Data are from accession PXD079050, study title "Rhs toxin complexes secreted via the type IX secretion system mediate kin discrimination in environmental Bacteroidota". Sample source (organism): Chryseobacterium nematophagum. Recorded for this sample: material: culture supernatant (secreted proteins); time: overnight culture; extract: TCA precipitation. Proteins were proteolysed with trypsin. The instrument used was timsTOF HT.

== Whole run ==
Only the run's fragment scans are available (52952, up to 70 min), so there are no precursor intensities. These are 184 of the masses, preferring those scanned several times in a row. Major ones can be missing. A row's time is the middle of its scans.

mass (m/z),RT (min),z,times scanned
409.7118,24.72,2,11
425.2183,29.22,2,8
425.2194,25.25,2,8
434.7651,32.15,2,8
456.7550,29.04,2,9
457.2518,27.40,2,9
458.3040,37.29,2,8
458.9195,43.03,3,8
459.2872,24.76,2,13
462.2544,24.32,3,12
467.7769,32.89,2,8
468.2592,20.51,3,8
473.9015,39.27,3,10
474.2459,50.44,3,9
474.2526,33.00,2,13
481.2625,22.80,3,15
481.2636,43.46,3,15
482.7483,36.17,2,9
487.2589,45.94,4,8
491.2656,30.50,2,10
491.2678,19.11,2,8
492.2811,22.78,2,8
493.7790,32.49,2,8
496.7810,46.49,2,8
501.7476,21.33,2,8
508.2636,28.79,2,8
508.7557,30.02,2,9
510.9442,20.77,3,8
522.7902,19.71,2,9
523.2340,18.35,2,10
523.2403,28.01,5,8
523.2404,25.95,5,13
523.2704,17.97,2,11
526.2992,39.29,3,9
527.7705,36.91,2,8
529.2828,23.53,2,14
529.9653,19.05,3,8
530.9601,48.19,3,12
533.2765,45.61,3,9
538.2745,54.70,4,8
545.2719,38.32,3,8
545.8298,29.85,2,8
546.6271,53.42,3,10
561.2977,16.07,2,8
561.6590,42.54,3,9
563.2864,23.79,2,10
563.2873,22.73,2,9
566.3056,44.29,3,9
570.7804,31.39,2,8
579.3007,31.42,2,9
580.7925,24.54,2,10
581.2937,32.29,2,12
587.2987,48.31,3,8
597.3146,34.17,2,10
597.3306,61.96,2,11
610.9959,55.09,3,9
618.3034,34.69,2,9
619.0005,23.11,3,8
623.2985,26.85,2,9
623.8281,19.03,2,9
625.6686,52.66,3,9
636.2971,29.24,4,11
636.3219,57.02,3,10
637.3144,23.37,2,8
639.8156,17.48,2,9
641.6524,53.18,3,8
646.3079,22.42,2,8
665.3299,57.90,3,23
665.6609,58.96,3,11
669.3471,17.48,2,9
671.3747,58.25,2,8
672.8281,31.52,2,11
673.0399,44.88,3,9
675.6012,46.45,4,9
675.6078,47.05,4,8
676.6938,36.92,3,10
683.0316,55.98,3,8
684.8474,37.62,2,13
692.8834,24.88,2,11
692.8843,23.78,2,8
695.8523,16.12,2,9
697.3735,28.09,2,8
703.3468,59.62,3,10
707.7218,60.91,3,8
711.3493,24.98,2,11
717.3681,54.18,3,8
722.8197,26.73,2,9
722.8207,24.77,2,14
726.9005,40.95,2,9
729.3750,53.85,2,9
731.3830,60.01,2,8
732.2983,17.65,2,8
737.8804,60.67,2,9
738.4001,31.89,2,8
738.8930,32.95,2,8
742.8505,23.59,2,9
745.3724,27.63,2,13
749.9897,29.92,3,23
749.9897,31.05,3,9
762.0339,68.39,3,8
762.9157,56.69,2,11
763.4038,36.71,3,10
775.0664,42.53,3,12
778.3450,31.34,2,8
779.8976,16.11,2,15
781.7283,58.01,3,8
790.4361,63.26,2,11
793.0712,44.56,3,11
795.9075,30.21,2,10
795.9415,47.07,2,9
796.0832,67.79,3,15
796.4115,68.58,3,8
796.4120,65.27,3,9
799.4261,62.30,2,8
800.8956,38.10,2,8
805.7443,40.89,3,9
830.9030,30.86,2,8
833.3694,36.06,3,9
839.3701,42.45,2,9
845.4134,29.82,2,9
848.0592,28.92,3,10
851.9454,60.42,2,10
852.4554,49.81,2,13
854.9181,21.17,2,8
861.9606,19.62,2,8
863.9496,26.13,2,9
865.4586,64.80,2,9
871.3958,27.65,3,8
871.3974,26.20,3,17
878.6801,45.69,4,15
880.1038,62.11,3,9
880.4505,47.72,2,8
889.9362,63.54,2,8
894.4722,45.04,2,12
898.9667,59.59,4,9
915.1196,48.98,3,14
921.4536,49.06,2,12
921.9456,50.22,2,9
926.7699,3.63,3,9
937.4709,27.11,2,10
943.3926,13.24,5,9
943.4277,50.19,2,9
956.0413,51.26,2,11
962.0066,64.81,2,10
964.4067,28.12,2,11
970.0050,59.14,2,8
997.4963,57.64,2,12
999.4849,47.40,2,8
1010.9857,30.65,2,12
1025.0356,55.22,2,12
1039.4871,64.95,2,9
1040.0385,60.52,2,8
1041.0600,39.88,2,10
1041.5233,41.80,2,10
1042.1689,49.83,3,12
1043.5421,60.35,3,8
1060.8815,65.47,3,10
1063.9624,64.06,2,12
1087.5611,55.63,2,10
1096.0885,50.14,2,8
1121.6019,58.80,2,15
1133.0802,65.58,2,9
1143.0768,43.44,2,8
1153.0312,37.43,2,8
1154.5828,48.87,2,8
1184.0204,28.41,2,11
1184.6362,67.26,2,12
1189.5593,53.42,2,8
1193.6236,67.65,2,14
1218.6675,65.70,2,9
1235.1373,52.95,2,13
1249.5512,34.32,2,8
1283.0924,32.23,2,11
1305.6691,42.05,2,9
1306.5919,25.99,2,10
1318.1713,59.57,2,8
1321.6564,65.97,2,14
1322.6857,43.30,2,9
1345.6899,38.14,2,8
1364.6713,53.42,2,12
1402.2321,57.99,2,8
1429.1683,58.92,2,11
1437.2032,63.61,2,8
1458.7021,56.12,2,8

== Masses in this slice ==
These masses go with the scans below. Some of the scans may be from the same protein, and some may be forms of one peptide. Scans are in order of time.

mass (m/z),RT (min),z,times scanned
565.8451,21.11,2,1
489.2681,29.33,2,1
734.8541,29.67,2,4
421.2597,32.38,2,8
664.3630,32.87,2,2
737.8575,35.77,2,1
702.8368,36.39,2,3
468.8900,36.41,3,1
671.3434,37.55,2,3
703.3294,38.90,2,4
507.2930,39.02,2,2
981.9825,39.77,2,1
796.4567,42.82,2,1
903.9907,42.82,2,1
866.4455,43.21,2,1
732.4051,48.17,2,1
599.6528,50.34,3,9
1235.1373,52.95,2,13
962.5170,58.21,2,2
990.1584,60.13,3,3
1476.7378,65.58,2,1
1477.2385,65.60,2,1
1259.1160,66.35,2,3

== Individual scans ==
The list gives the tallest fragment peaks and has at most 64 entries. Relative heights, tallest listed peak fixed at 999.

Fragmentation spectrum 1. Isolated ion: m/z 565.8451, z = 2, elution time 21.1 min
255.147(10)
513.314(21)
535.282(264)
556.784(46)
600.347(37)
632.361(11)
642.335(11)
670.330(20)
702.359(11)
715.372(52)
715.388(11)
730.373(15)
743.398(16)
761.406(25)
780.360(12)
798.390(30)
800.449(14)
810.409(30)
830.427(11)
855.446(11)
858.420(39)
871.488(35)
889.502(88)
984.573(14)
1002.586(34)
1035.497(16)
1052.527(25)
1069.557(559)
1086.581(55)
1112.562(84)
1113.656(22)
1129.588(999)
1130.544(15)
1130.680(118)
Shortlist:
1) KIKESVDALK [probable, 90%]
Labelled peaks: 632.361: y6; 761.406: y7; 889.502: y8; 1002.586: y9; 800.449: b7; 871.488: b8; 984.573: b9; 743.398: y7-18; 1130.680: parent

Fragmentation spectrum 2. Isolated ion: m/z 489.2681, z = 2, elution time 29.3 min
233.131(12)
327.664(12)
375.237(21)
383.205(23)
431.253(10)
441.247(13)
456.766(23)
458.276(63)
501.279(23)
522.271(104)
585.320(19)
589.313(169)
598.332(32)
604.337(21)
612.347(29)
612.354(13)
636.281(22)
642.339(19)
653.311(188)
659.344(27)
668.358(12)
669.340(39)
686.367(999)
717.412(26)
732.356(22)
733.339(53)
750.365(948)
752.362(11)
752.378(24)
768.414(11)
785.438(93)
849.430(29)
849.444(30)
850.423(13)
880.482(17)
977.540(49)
Shortlist: not identified

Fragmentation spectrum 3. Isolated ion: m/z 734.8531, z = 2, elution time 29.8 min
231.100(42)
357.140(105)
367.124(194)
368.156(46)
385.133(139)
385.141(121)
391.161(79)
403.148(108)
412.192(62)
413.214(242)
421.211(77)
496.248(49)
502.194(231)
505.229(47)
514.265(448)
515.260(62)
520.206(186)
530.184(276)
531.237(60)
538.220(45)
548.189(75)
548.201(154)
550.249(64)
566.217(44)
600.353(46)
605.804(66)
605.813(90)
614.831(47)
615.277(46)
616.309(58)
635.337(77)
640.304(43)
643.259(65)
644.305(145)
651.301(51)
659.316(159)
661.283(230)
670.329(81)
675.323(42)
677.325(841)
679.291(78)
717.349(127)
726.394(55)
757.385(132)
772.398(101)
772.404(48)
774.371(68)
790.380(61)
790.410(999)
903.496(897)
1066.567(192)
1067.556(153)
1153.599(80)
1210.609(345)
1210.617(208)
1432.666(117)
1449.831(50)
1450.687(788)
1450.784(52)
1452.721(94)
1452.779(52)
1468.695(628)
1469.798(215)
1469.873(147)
Shortlist:
1) EEGSYLLYTHEK [secure, 99%]
Labelled peaks: 413.214: y3; 514.265: y4; 677.325: y5; 790.410: y6; 903.496: y7; 1066.567: y8; 1153.599: y9; 1210.609: y10; 605.813: y10^2; 670.329: y11^2; 403.148: b4; 566.217: b5; 679.291: b6; 496.248: y4-18; 659.316: y5-18; 772.398: y6-18; 385.133: b4-18; 548.201: b5-18; 661.283: b6-18; 774.371: b7-18; 231.100: a2; 538.220: a5; 651.301: a6; 1468.695: parent; 368.156: internal THE; 421.211: internal GSYL; 515.260: internal LYTH

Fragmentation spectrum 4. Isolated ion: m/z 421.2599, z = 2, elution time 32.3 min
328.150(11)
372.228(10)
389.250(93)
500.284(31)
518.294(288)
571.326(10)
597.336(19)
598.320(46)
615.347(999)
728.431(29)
Shortlist: not identified

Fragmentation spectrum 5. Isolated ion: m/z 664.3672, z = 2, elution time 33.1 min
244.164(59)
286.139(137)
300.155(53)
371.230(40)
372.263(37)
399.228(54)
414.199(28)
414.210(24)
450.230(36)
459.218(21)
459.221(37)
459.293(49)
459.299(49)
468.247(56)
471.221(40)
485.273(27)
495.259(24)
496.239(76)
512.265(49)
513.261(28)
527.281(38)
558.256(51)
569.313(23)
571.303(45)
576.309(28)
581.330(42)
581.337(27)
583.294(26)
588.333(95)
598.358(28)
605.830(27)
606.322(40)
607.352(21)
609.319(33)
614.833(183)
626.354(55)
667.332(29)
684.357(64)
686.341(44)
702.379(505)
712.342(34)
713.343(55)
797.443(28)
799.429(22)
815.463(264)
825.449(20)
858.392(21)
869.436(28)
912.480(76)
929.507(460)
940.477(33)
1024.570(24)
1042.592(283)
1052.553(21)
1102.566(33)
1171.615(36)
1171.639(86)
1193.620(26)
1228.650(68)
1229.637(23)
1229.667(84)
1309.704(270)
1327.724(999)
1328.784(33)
Shortlist:
1) VGELNINESKPK [secure, 99%]
Labelled peaks: 244.164: y2; 372.263: y3; 459.293: y4; 588.333: y5; 702.379: y6; 815.463: y7; 929.507: y8; 1042.592: y9; 1171.639: y10; 1228.650: y11; 614.833: y11^2; 286.139: b3; 399.228: b4; 513.261: b5; 626.354: b6; 869.436: b8; 571.303: y5-17; 684.357: y6-18; 797.443: y7-18; 912.480: y8-17; 1024.570: y9-18; 605.830: y11-18^2; 606.322: y11-17^2; 495.259: b5-18; 496.239: b5-17; 609.319: b6-17; 371.230: a4; 485.273: a5; 598.358: a6; 1327.724: parent; 300.155: internal GEL; 414.199: internal GELN; 459.221: internal NESK; 471.221: internal NINE

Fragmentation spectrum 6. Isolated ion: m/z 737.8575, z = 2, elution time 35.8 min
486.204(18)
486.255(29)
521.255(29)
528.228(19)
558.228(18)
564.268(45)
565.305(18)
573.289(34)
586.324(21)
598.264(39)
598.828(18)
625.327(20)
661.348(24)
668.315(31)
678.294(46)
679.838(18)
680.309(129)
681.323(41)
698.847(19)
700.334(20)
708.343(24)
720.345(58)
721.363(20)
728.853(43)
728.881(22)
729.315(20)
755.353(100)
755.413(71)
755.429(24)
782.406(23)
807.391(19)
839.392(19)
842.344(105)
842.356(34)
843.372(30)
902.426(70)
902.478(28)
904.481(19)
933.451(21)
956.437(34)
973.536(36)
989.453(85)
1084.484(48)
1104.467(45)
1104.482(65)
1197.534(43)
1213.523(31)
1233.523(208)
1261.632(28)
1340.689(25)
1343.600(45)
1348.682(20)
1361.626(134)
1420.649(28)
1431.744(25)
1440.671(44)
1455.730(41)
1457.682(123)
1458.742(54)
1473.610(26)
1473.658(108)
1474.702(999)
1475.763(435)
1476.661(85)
Shortlist:
1) LKEDSFSFTNMR [secure, 99%]
Labelled peaks: 521.255: y4; 668.315: y5; 755.353: y6; 902.426: y7; 989.453: y8; 1104.482: y9; 1233.523: y10; 1361.626: y11; 681.323: y11^2; 486.255: b4; 573.289: b5; 720.345: b6; 807.391: b7; 1343.600: y11-18; 728.853: parent-18^2; 1474.702: parent

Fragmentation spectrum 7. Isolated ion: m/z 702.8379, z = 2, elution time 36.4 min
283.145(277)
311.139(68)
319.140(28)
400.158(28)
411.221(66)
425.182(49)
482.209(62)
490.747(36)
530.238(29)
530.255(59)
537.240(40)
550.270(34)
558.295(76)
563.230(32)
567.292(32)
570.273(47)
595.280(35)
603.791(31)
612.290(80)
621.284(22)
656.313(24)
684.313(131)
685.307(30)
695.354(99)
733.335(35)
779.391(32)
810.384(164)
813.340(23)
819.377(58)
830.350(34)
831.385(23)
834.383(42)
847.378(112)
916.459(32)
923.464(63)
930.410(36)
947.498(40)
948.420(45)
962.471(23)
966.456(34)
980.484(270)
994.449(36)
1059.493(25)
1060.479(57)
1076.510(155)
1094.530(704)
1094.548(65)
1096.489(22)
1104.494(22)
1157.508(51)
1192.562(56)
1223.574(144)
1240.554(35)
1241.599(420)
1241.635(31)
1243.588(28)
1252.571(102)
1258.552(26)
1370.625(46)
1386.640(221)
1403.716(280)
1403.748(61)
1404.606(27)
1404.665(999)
Shortlist:
1) YFNGIDHFYTK [secure, 99%]
Labelled peaks: 411.221: y3; 558.295: y4; 695.354: y5; 810.384: y6; 923.464: y7; 980.484: y8; 490.747: y8^2; 1094.530: y9; 1241.599: y10; 311.139: b2; 425.182: b3; 482.209: b4; 595.280: b5; 847.378: b7; 994.449: b8; 1157.508: b9; 1258.552: b10; 962.471: y8-18; 1076.510: y9-18; 1223.574: y10-18; 612.290: y10-18^2; 830.350: b7-17; 1240.554: b10-18; 283.145: a2; 567.292: a5; 819.377: a7; 1404.665: parent; 319.140: internal FNG; 563.230: internal DHFY

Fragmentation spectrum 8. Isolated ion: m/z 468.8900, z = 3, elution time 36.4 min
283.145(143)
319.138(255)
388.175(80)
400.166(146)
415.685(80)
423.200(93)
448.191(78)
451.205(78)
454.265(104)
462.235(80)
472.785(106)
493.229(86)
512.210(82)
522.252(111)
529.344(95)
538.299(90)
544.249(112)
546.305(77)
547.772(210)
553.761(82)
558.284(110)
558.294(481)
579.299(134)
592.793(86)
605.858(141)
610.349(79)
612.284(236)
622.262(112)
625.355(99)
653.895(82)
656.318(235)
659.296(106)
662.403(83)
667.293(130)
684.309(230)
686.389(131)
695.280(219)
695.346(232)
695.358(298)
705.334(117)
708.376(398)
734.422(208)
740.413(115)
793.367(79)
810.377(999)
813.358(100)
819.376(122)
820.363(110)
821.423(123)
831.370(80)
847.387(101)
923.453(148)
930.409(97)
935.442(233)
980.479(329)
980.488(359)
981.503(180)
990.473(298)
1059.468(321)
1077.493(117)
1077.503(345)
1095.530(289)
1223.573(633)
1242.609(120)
Same neutral mass as scan 7, in a different charge state and at about the same time. Recurring here: scan 7's b7, y4, y5, y6, y7 and y8.
Shortlist:
1) YFNGIDHFYTK [secure, 99%]
Labelled peaks: 558.294: y4; 695.346: y5; 810.377: y6; 923.453: y7; 462.235: y7^2; 980.488: y8; 547.772: y9^2; 847.387: b7; 793.367: y6-17; 1077.503: y9-17; 1223.573: y10-18; 612.284: y10-18^2; 415.685: b7-17^2; 283.145: a2; 819.376: a7; 319.138: internal FNG; 423.200: internal GIDH

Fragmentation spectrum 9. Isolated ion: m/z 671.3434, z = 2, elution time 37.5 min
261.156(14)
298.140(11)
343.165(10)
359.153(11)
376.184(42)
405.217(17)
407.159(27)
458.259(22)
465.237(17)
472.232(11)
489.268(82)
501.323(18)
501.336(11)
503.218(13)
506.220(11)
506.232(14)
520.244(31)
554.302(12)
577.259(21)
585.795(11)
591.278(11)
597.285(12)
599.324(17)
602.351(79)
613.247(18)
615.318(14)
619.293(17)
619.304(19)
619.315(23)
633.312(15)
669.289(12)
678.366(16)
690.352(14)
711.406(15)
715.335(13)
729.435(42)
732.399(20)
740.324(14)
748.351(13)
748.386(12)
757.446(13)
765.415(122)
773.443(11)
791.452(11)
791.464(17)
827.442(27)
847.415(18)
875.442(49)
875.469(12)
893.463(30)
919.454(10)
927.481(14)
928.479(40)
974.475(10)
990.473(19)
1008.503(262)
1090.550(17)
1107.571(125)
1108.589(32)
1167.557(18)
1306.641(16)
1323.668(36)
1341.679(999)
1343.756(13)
Shortlist:
1) AYVDQYLIDNK [secure, 99%]
Labelled peaks: 261.156: y2; 376.184: y3; 489.268: y4; 602.351: y5; 765.415: y6; 1008.503: y8; 1107.571: y9; 577.259: b5; 740.324: b6; 359.153: y3-17; 748.386: y6-17; 875.469: y7-18; 1090.550: y9-17; 1341.679: parent; 405.217: internal QYL; 407.159: internal DQY; 520.244: internal DQYL

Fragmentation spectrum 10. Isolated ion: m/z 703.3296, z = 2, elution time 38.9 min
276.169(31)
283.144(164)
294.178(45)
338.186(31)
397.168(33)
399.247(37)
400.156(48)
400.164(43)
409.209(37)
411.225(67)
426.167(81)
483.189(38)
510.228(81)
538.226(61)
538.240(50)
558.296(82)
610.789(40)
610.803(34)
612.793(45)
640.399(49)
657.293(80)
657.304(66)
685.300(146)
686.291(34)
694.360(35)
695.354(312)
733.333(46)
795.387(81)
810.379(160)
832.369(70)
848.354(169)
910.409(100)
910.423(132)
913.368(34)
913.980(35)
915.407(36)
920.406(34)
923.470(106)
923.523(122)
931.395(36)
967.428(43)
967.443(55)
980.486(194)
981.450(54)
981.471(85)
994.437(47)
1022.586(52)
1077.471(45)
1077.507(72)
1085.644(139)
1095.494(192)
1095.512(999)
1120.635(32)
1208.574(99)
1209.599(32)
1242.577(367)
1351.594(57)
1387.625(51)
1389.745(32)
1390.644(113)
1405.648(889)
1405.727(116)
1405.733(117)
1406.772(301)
Relative to scan 7, the neutral mass is about 0.98 Da heavier. Recurring here: scan 7's y3, y4, y5, y6, y7 and y8. Shifted by that mass: that scan's b3 to 426.167, b4 to 483.189, b7 to 848.354, y9 to 1095.512, y10 to 1242.577.
Shortlist:
1) YFN(+0.98)GIDHFYTK [secure, 99%]
Labelled peaks: 411.225: y3; 558.296: y4; 695.354: y5; 810.379: y6; 923.470: y7; 980.486: y8; 1095.512: y9; 1242.577: y10; 426.167: b3; 483.189: b4; 848.354: b7; 1077.507: y9-18; 612.793: y10-18^2; 283.144: a2; 1405.648: parent; 400.164: internal DHF

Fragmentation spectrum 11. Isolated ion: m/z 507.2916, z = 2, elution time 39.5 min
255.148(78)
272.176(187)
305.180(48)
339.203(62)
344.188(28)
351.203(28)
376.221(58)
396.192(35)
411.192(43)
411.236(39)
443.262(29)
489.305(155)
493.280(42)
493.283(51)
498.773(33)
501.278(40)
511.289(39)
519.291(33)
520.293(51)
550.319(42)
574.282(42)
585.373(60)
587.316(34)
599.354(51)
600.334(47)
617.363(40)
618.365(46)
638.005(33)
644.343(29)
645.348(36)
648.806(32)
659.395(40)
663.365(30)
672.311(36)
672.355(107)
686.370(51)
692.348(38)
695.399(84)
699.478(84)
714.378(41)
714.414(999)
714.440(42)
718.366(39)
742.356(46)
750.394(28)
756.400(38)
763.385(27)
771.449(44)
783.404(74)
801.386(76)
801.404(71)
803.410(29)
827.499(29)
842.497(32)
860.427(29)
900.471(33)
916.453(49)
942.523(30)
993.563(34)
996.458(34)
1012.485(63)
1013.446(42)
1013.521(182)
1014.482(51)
Shortlist:
1) WLPQLATGK [secure, 99%]
Labelled peaks: 305.180: y3; 376.221: y4; 489.305: y5; 617.363: y6; 714.414: y7; 827.499: y8; 599.354: y6-18; 600.334: y6-17; 272.176: a2; 498.773: parent-17^2; 339.203: internal LPQ; 511.289: internal PQLAT

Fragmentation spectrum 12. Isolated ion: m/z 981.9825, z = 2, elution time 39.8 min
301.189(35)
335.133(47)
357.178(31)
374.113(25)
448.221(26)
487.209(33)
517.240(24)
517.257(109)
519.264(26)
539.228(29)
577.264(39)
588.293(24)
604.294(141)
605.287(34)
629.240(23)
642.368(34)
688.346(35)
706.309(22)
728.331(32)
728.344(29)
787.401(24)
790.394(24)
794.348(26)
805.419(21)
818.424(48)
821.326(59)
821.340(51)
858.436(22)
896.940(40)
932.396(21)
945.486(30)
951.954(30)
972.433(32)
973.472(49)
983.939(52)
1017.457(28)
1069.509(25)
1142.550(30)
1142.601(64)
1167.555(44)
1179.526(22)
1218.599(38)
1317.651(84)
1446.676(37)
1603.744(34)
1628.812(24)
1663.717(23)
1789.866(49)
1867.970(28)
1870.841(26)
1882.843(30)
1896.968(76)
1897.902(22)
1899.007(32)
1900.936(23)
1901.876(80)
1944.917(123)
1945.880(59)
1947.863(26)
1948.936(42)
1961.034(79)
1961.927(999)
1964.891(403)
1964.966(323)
Shortlist:
1) NGYLEEDPVQTLSPGESK [probable, 90%]
Labelled peaks: 517.257: y5; 604.294: y6; 818.424: y8; 1142.601: y11; 1628.812: y15; 335.133: b3; 448.221: b4; 577.264: b5; 706.309: b6; 821.326: b7; 1017.457: b9; 1446.676: b13; 973.472: parent-17^2

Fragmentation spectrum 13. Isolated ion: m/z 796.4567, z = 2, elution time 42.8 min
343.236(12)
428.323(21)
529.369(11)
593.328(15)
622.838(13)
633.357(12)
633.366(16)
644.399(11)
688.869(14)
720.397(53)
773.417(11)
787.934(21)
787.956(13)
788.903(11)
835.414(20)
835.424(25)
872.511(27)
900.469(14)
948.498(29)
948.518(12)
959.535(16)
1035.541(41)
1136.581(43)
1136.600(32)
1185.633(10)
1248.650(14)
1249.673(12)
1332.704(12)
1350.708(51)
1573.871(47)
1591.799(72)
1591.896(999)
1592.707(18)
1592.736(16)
Shortlist:
1) KITLTSIDSPEFIK [secure, 99%]
Labelled peaks: 633.357: y5; 720.397: y6; 835.424: y7; 948.498: y8; 1035.541: y9; 1136.581: y10; 1249.673: y11; 1350.708: y12; 343.236: b3; 644.399: b6; 872.511: b8; 959.535: b9; 1185.633: b11; 593.328: b11^2; 1332.704: b12; 787.934: parent-17^2; 1591.896: parent

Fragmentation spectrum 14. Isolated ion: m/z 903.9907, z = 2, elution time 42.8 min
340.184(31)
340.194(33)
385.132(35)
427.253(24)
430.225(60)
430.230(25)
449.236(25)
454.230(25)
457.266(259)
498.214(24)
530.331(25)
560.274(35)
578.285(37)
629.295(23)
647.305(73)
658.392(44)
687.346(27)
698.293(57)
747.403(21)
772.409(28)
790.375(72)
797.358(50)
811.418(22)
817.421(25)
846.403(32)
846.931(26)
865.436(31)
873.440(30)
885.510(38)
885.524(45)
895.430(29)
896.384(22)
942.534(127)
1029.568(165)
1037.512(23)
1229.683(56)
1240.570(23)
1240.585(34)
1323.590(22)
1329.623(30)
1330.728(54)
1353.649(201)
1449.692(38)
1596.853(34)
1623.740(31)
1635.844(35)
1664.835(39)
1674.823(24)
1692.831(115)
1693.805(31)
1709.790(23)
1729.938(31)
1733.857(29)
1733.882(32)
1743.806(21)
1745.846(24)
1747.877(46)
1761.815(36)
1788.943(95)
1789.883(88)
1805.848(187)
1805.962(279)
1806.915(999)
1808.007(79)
Shortlist:
1) IAEYTSLSGNIQNLGVK [secure, 99%]
Labelled peaks: 530.331: y5; 658.392: y6; 885.510: y8; 942.534: y9; 1029.568: y10; 1229.683: y12; 1330.728: y13; 747.403: y14^2; 578.285: b5; 865.436: b8; 560.274: b5-18; 647.305: b6-18

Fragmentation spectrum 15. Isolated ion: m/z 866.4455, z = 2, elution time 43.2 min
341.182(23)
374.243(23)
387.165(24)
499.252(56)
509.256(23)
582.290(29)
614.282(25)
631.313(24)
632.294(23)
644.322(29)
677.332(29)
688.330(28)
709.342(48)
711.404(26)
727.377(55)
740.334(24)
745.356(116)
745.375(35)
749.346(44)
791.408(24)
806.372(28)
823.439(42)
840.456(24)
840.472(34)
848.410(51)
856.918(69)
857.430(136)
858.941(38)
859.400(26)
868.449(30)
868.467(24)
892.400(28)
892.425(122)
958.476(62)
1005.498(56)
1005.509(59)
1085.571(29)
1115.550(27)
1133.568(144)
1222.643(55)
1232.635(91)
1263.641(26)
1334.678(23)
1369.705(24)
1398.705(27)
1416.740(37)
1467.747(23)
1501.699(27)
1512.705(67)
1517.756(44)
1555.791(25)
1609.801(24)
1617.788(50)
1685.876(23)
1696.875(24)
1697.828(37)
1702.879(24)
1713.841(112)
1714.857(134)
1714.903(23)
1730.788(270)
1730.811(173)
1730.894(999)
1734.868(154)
Shortlist:
1) ISNNAVQIFGGYGYTK [probable, 90%]
Labelled peaks: 631.313: y5; 688.330: y6; 745.356: y7; 892.425: y8; 1005.509: y9; 1133.568: y10; 1232.635: y11; 727.377: b7; 840.456: b8; 614.282: y5-17; 1115.550: y10-18; 582.290: b6-17; 823.439: b8-17; 857.430: parent-18^2; 387.165: internal SNNA

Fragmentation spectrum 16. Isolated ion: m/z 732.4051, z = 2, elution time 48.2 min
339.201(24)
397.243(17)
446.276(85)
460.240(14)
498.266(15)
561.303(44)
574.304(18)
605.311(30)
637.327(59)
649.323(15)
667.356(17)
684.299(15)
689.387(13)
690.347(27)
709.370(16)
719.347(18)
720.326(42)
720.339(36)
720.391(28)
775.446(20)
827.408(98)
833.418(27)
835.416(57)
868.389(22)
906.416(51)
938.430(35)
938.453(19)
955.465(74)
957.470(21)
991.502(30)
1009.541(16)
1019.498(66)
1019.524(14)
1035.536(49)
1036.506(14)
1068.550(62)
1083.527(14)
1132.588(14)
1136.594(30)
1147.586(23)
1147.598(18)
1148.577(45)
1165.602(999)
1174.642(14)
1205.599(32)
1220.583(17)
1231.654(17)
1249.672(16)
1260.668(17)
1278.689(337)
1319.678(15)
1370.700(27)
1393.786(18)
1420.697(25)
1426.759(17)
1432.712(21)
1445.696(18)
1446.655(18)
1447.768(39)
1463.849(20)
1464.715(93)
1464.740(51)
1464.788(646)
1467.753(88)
Against scan 13, this peptide measures about 128.10 Da lighter. Shared peaks include that scan's y6, y7, y9, y10 and y11.
Shortlist:
1) ITLTSIDSPEFIK [probable, 90%]
Labelled peaks: 720.391: y6; 835.416: y7; 1035.536: y9; 1136.594: y10; 1249.672: y11; 1231.654: y11-18; 667.356: y12-17^2

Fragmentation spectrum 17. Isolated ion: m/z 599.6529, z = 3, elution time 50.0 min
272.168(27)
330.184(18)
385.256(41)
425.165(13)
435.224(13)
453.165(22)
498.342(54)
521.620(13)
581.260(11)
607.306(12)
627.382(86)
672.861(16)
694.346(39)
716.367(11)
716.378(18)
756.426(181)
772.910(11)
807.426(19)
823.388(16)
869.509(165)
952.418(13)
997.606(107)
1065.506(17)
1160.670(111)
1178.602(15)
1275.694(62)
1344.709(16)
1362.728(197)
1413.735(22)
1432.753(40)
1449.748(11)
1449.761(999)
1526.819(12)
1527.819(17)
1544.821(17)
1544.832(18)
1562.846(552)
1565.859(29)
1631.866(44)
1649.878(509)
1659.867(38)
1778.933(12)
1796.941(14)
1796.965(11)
Shortlist: not identified

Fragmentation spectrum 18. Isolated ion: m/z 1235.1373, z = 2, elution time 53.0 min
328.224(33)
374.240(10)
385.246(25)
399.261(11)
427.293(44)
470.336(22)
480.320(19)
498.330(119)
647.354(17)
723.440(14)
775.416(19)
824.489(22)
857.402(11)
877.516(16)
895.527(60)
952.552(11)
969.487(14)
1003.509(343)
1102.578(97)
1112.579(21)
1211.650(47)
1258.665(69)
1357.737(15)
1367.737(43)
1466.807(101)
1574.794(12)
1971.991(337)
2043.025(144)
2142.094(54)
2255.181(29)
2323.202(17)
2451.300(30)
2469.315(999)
Shortlist:
1) TLIVTSPEGVGYQ(+0.98)YVSDQALSIK [outside chance, 25%]
2) TLIVTSPEGVGYQYVSDQ(+0.98)ALSIK [outside chance, 25%]
Positional isomers that this scan does not fully resolve.
Labelled peaks, taking the likeliest candidate: 2043.025: y19; 2142.094: y20; 2255.181: y21; 328.224: b3; 427.293: b4; 2323.202: b22; 2469.315: parent

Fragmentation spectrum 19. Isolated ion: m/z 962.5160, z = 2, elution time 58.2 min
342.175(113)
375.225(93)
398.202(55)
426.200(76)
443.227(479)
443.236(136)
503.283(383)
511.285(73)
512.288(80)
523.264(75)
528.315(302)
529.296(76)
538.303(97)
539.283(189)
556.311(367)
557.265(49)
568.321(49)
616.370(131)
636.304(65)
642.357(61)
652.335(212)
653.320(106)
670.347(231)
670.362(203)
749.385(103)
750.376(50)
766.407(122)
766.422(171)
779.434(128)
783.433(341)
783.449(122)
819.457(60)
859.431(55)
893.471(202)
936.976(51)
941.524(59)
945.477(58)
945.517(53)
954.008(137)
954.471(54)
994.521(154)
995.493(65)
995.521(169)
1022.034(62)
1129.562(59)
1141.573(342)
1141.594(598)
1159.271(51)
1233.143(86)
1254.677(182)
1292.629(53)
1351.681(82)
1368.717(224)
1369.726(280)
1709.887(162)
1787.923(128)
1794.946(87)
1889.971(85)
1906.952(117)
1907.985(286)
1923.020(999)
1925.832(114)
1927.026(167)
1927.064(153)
Shortlist:
1) ITNNINIFTNYIQDIK [secure, 99%]
Labelled peaks: 375.225: y3; 503.283: y4; 616.370: y5; 779.434: y6; 893.471: y7; 994.521: y8; 1141.594: y9; 1254.677: y10; 1368.717: y11; 1709.887: y14; 443.227: b4; 556.311: b5; 670.347: b6; 783.433: b7; 1351.681: y11-17; 426.200: b4-17; 538.303: b5-18; 539.283: b5-17; 652.335: b6-18; 653.320: b6-17; 766.407: b7-17; 528.315: a5; 642.357: a6; 954.008: parent-17^2; 995.521: y8 isotope; 1369.726: y11 isotope

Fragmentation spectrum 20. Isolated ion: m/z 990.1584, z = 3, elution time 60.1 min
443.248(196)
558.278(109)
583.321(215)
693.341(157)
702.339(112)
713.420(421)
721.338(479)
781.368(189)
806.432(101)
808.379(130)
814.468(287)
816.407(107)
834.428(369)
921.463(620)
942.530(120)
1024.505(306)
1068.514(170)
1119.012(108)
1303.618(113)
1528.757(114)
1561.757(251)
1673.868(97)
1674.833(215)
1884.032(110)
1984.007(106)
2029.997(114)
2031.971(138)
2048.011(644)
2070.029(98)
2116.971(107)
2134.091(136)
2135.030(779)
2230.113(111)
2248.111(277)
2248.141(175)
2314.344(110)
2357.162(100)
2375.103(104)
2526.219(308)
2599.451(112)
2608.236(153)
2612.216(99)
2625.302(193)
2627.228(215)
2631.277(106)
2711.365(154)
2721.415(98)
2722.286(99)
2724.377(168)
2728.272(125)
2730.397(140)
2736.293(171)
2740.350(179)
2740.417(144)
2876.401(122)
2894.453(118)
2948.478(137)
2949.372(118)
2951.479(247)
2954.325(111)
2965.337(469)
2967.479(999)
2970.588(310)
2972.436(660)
Shortlist:
1) DILTDYLSPEFIQDM(+15.99)QTQTPEQIVK [secure, 99%]
Labelled peaks: 713.420: y6; 814.468: y7; 942.530: y8; 1561.757: y13; 781.368: y13^2; 1674.833: y14; 2048.011: y17; 1024.505: y17^2; 2135.030: y18; 2248.111: y19; 2526.219: y21; 2627.228: y22; 2740.350: y23; 443.248: b4; 558.278: b5; 721.338: b6; 834.428: b7; 921.463: b8; 1984.007: y17-64; 2029.997: y17-18; 2230.113: y19-18; 2722.286: y23-18; 816.407: b7-18; 806.432: a7

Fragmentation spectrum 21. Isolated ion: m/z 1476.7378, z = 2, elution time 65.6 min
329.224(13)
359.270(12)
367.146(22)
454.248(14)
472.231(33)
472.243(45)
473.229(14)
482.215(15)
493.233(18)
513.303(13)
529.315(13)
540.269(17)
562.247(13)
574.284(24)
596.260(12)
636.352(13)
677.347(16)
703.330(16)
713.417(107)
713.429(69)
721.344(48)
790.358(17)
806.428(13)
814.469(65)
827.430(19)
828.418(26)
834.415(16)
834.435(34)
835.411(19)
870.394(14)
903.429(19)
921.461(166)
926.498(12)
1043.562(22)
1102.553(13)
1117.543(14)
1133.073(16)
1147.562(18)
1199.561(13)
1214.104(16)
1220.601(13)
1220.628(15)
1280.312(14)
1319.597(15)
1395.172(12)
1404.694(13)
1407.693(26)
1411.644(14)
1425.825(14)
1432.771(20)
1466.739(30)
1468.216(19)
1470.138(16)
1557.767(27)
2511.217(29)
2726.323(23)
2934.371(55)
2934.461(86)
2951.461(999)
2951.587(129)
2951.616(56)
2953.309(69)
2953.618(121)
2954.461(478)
Compared with scan 20, this peptide measures about 15.99 Da lighter. Shared peaks include that scan's b6, b7, b8, y6 and y7.
Shortlist:
1) DILTDYLSPEFIQDMQTQTPEQIVK [probable, 90%]
Labelled peaks: 359.270: y3; 713.417: y6; 814.469: y7; 1043.562: y9; 721.344: b6; 834.415: b7; 921.461: b8; 1147.562: b10; 1407.693: b12; 540.269: b5-18; 703.330: b6-18; 903.429: b8-18; 806.428: a7; 1468.216: parent-17^2

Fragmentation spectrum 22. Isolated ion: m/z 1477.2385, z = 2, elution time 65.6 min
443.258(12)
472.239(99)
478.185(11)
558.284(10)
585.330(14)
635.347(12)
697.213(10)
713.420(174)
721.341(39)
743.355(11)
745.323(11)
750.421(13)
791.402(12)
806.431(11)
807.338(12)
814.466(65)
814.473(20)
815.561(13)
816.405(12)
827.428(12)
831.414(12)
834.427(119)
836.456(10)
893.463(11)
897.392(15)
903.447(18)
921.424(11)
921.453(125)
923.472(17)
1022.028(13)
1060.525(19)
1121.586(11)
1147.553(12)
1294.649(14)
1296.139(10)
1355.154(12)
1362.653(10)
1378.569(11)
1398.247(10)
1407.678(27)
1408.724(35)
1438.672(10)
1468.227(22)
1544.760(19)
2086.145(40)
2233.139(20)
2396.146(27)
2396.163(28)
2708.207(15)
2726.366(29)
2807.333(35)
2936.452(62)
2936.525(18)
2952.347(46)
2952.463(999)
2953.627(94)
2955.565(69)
Shortlist:
1) DILTDYLSPEFIQ(+0.98)DMQTQTPEQIVK [outside chance, 30%]
2) DILTDYLSPEFIQDMQTQ(+0.98)TPEQIVK [outside chance, 25%]
3) DILTDYLSPEFIQDMQ(+0.98)TQTPEQIVK [outside chance, 25%]
Positional isomers that this scan does not fully resolve.
Labelled peaks, taking the likeliest candidate: 713.420: y6; 814.466: y7; 1060.525: y18^2; 2233.139: y19; 2396.163: y20; 443.258: b4; 558.284: b5; 721.341: b6; 834.427: b7; 921.453: b8; 1147.553: b10; 1407.678: b12; 2807.333: b24; 816.405: b7-18; 903.447: b8-18; 806.431: a7; 893.463: a8; 1468.227: parent-18^2

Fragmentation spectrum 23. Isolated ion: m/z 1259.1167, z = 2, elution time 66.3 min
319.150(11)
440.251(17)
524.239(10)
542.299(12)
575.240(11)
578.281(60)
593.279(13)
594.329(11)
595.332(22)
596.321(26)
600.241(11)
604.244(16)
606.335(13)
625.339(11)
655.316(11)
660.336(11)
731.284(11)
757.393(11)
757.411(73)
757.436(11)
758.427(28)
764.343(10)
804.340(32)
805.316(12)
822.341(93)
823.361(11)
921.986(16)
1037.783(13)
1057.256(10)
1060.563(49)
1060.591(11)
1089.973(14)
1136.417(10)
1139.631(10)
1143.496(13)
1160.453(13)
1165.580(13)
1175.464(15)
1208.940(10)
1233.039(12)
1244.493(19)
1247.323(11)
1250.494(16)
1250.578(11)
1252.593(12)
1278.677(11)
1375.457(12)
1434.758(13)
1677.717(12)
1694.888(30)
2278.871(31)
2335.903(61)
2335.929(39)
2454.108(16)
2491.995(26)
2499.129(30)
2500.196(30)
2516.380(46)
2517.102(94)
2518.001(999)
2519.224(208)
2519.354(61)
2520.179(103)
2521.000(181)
Shortlist: none found
Several fragments fit a peptide of similar m/z: SWENSAFPYQFVFGVPADDVIK, charge 2, m/z 1258.61; its peaks: 757.411: y7; 822.341: b7; 1060.563: y10; 1434.758: y13; 1694.888: y15

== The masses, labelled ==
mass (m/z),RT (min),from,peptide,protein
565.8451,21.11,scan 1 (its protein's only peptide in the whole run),KIKESVDALK,BON domain-containing protein (A0A3M7TDS8) (rests on one peptide)
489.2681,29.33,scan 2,unknown,-
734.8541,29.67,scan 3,EEGSYLLYTHEK,MACPF domain-containing protein (A0A3M7LDU7)
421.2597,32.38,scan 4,unknown,-
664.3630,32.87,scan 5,VGELNINESKPK,MACPF domain-containing protein (A0A3M7LDU7)
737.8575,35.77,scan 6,LKEDSFSFTNMR,Uncharacterized protein (A0A3M7L864)
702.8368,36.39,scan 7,YFNGIDHFYTK,MACPF domain-containing protein (A0A3M7LDU7)
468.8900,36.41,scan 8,YFNGIDHFYTK,MACPF domain-containing protein (A0A3M7LDU7)
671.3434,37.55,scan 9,AYVDQYLIDNK,MACPF domain-containing protein (A0A3M7LDU7)
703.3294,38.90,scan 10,YFN(+0.98)GIDHFYTK,MACPF domain-containing protein (A0A3M7LDU7)
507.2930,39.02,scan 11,WLPQLATGK,Cyclohex-1-ene-1-carbonyl-CoA dehydrogenase (A0A3M7TFW5)
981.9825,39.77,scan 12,NGYLEEDPVQTLSPGESK,Uncharacterized protein (A0A3M7L864)
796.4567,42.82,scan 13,KITLTSIDSPEFIK,Uncharacterized protein (A0A3M7L864)
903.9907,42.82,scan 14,IAEYTSLSGNIQNLGVK,Uncharacterized protein (A0A3M7L864)
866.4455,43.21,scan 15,ISNNAVQIFGGYGYTK,Cyclohex-1-ene-1-carbonyl-CoA dehydrogenase (A0A3M7TFW5)
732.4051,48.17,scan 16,ITLTSIDSPEFIK,Uncharacterized protein (A0A3M7L864)
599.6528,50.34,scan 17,unknown,-
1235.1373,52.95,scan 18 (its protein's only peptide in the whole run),TLIVTSPEGVGYQ(+0.98)YVSDQALSIK (only a guess),"Amino acid adenylation domain-containing protein (A0A3M7L5R6), if the peptide is right (rests on one peptide)"
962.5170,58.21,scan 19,ITNNINIFTNYIQDIK,Uncharacterized protein (A0A3M7L864)
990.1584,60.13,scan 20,DILTDYLSPEFIQDM(+15.99)QTQTPEQIVK,MACPF domain-containing protein (A0A3M7LDU7)
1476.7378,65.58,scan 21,DILTDYLSPEFIQDMQTQTPEQIVK,MACPF domain-containing protein (A0A3M7LDU7)
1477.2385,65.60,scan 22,DILTDYLSPEFIQ(+0.98)DMQTQTPEQIVK (site uncertain),MACPF domain-containing protein (A0A3M7LDU7)
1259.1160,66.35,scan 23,unknown,-

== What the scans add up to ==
- Scans 3, 5, 7, 8, 9, 10, 20, 21 and 22: 5 peptides of MACPF domain-containing protein (D1632_02700, A0A3M7LDU7). These scans cover residues 169-193, 273-284, 327-337, 361-372 and 391-401 of its 460 residues.
- Scans 6, 12, 13, 14, 16 and 19: 6 peptides of Uncharacterized protein (D1632_18085, A0A3M7L864). These scans cover residues 124-137, 164-181, 383-394, 475-490 and 700-716 of its 910 residues.
- Scans 11 and 15: 2 peptides of Cyclohex-1-ene-1-carbonyl-CoA dehydrogenase (D1631_10845, A0A3M7TFW5). These scans cover residues 110-118 and 330-345 of its 379 residues.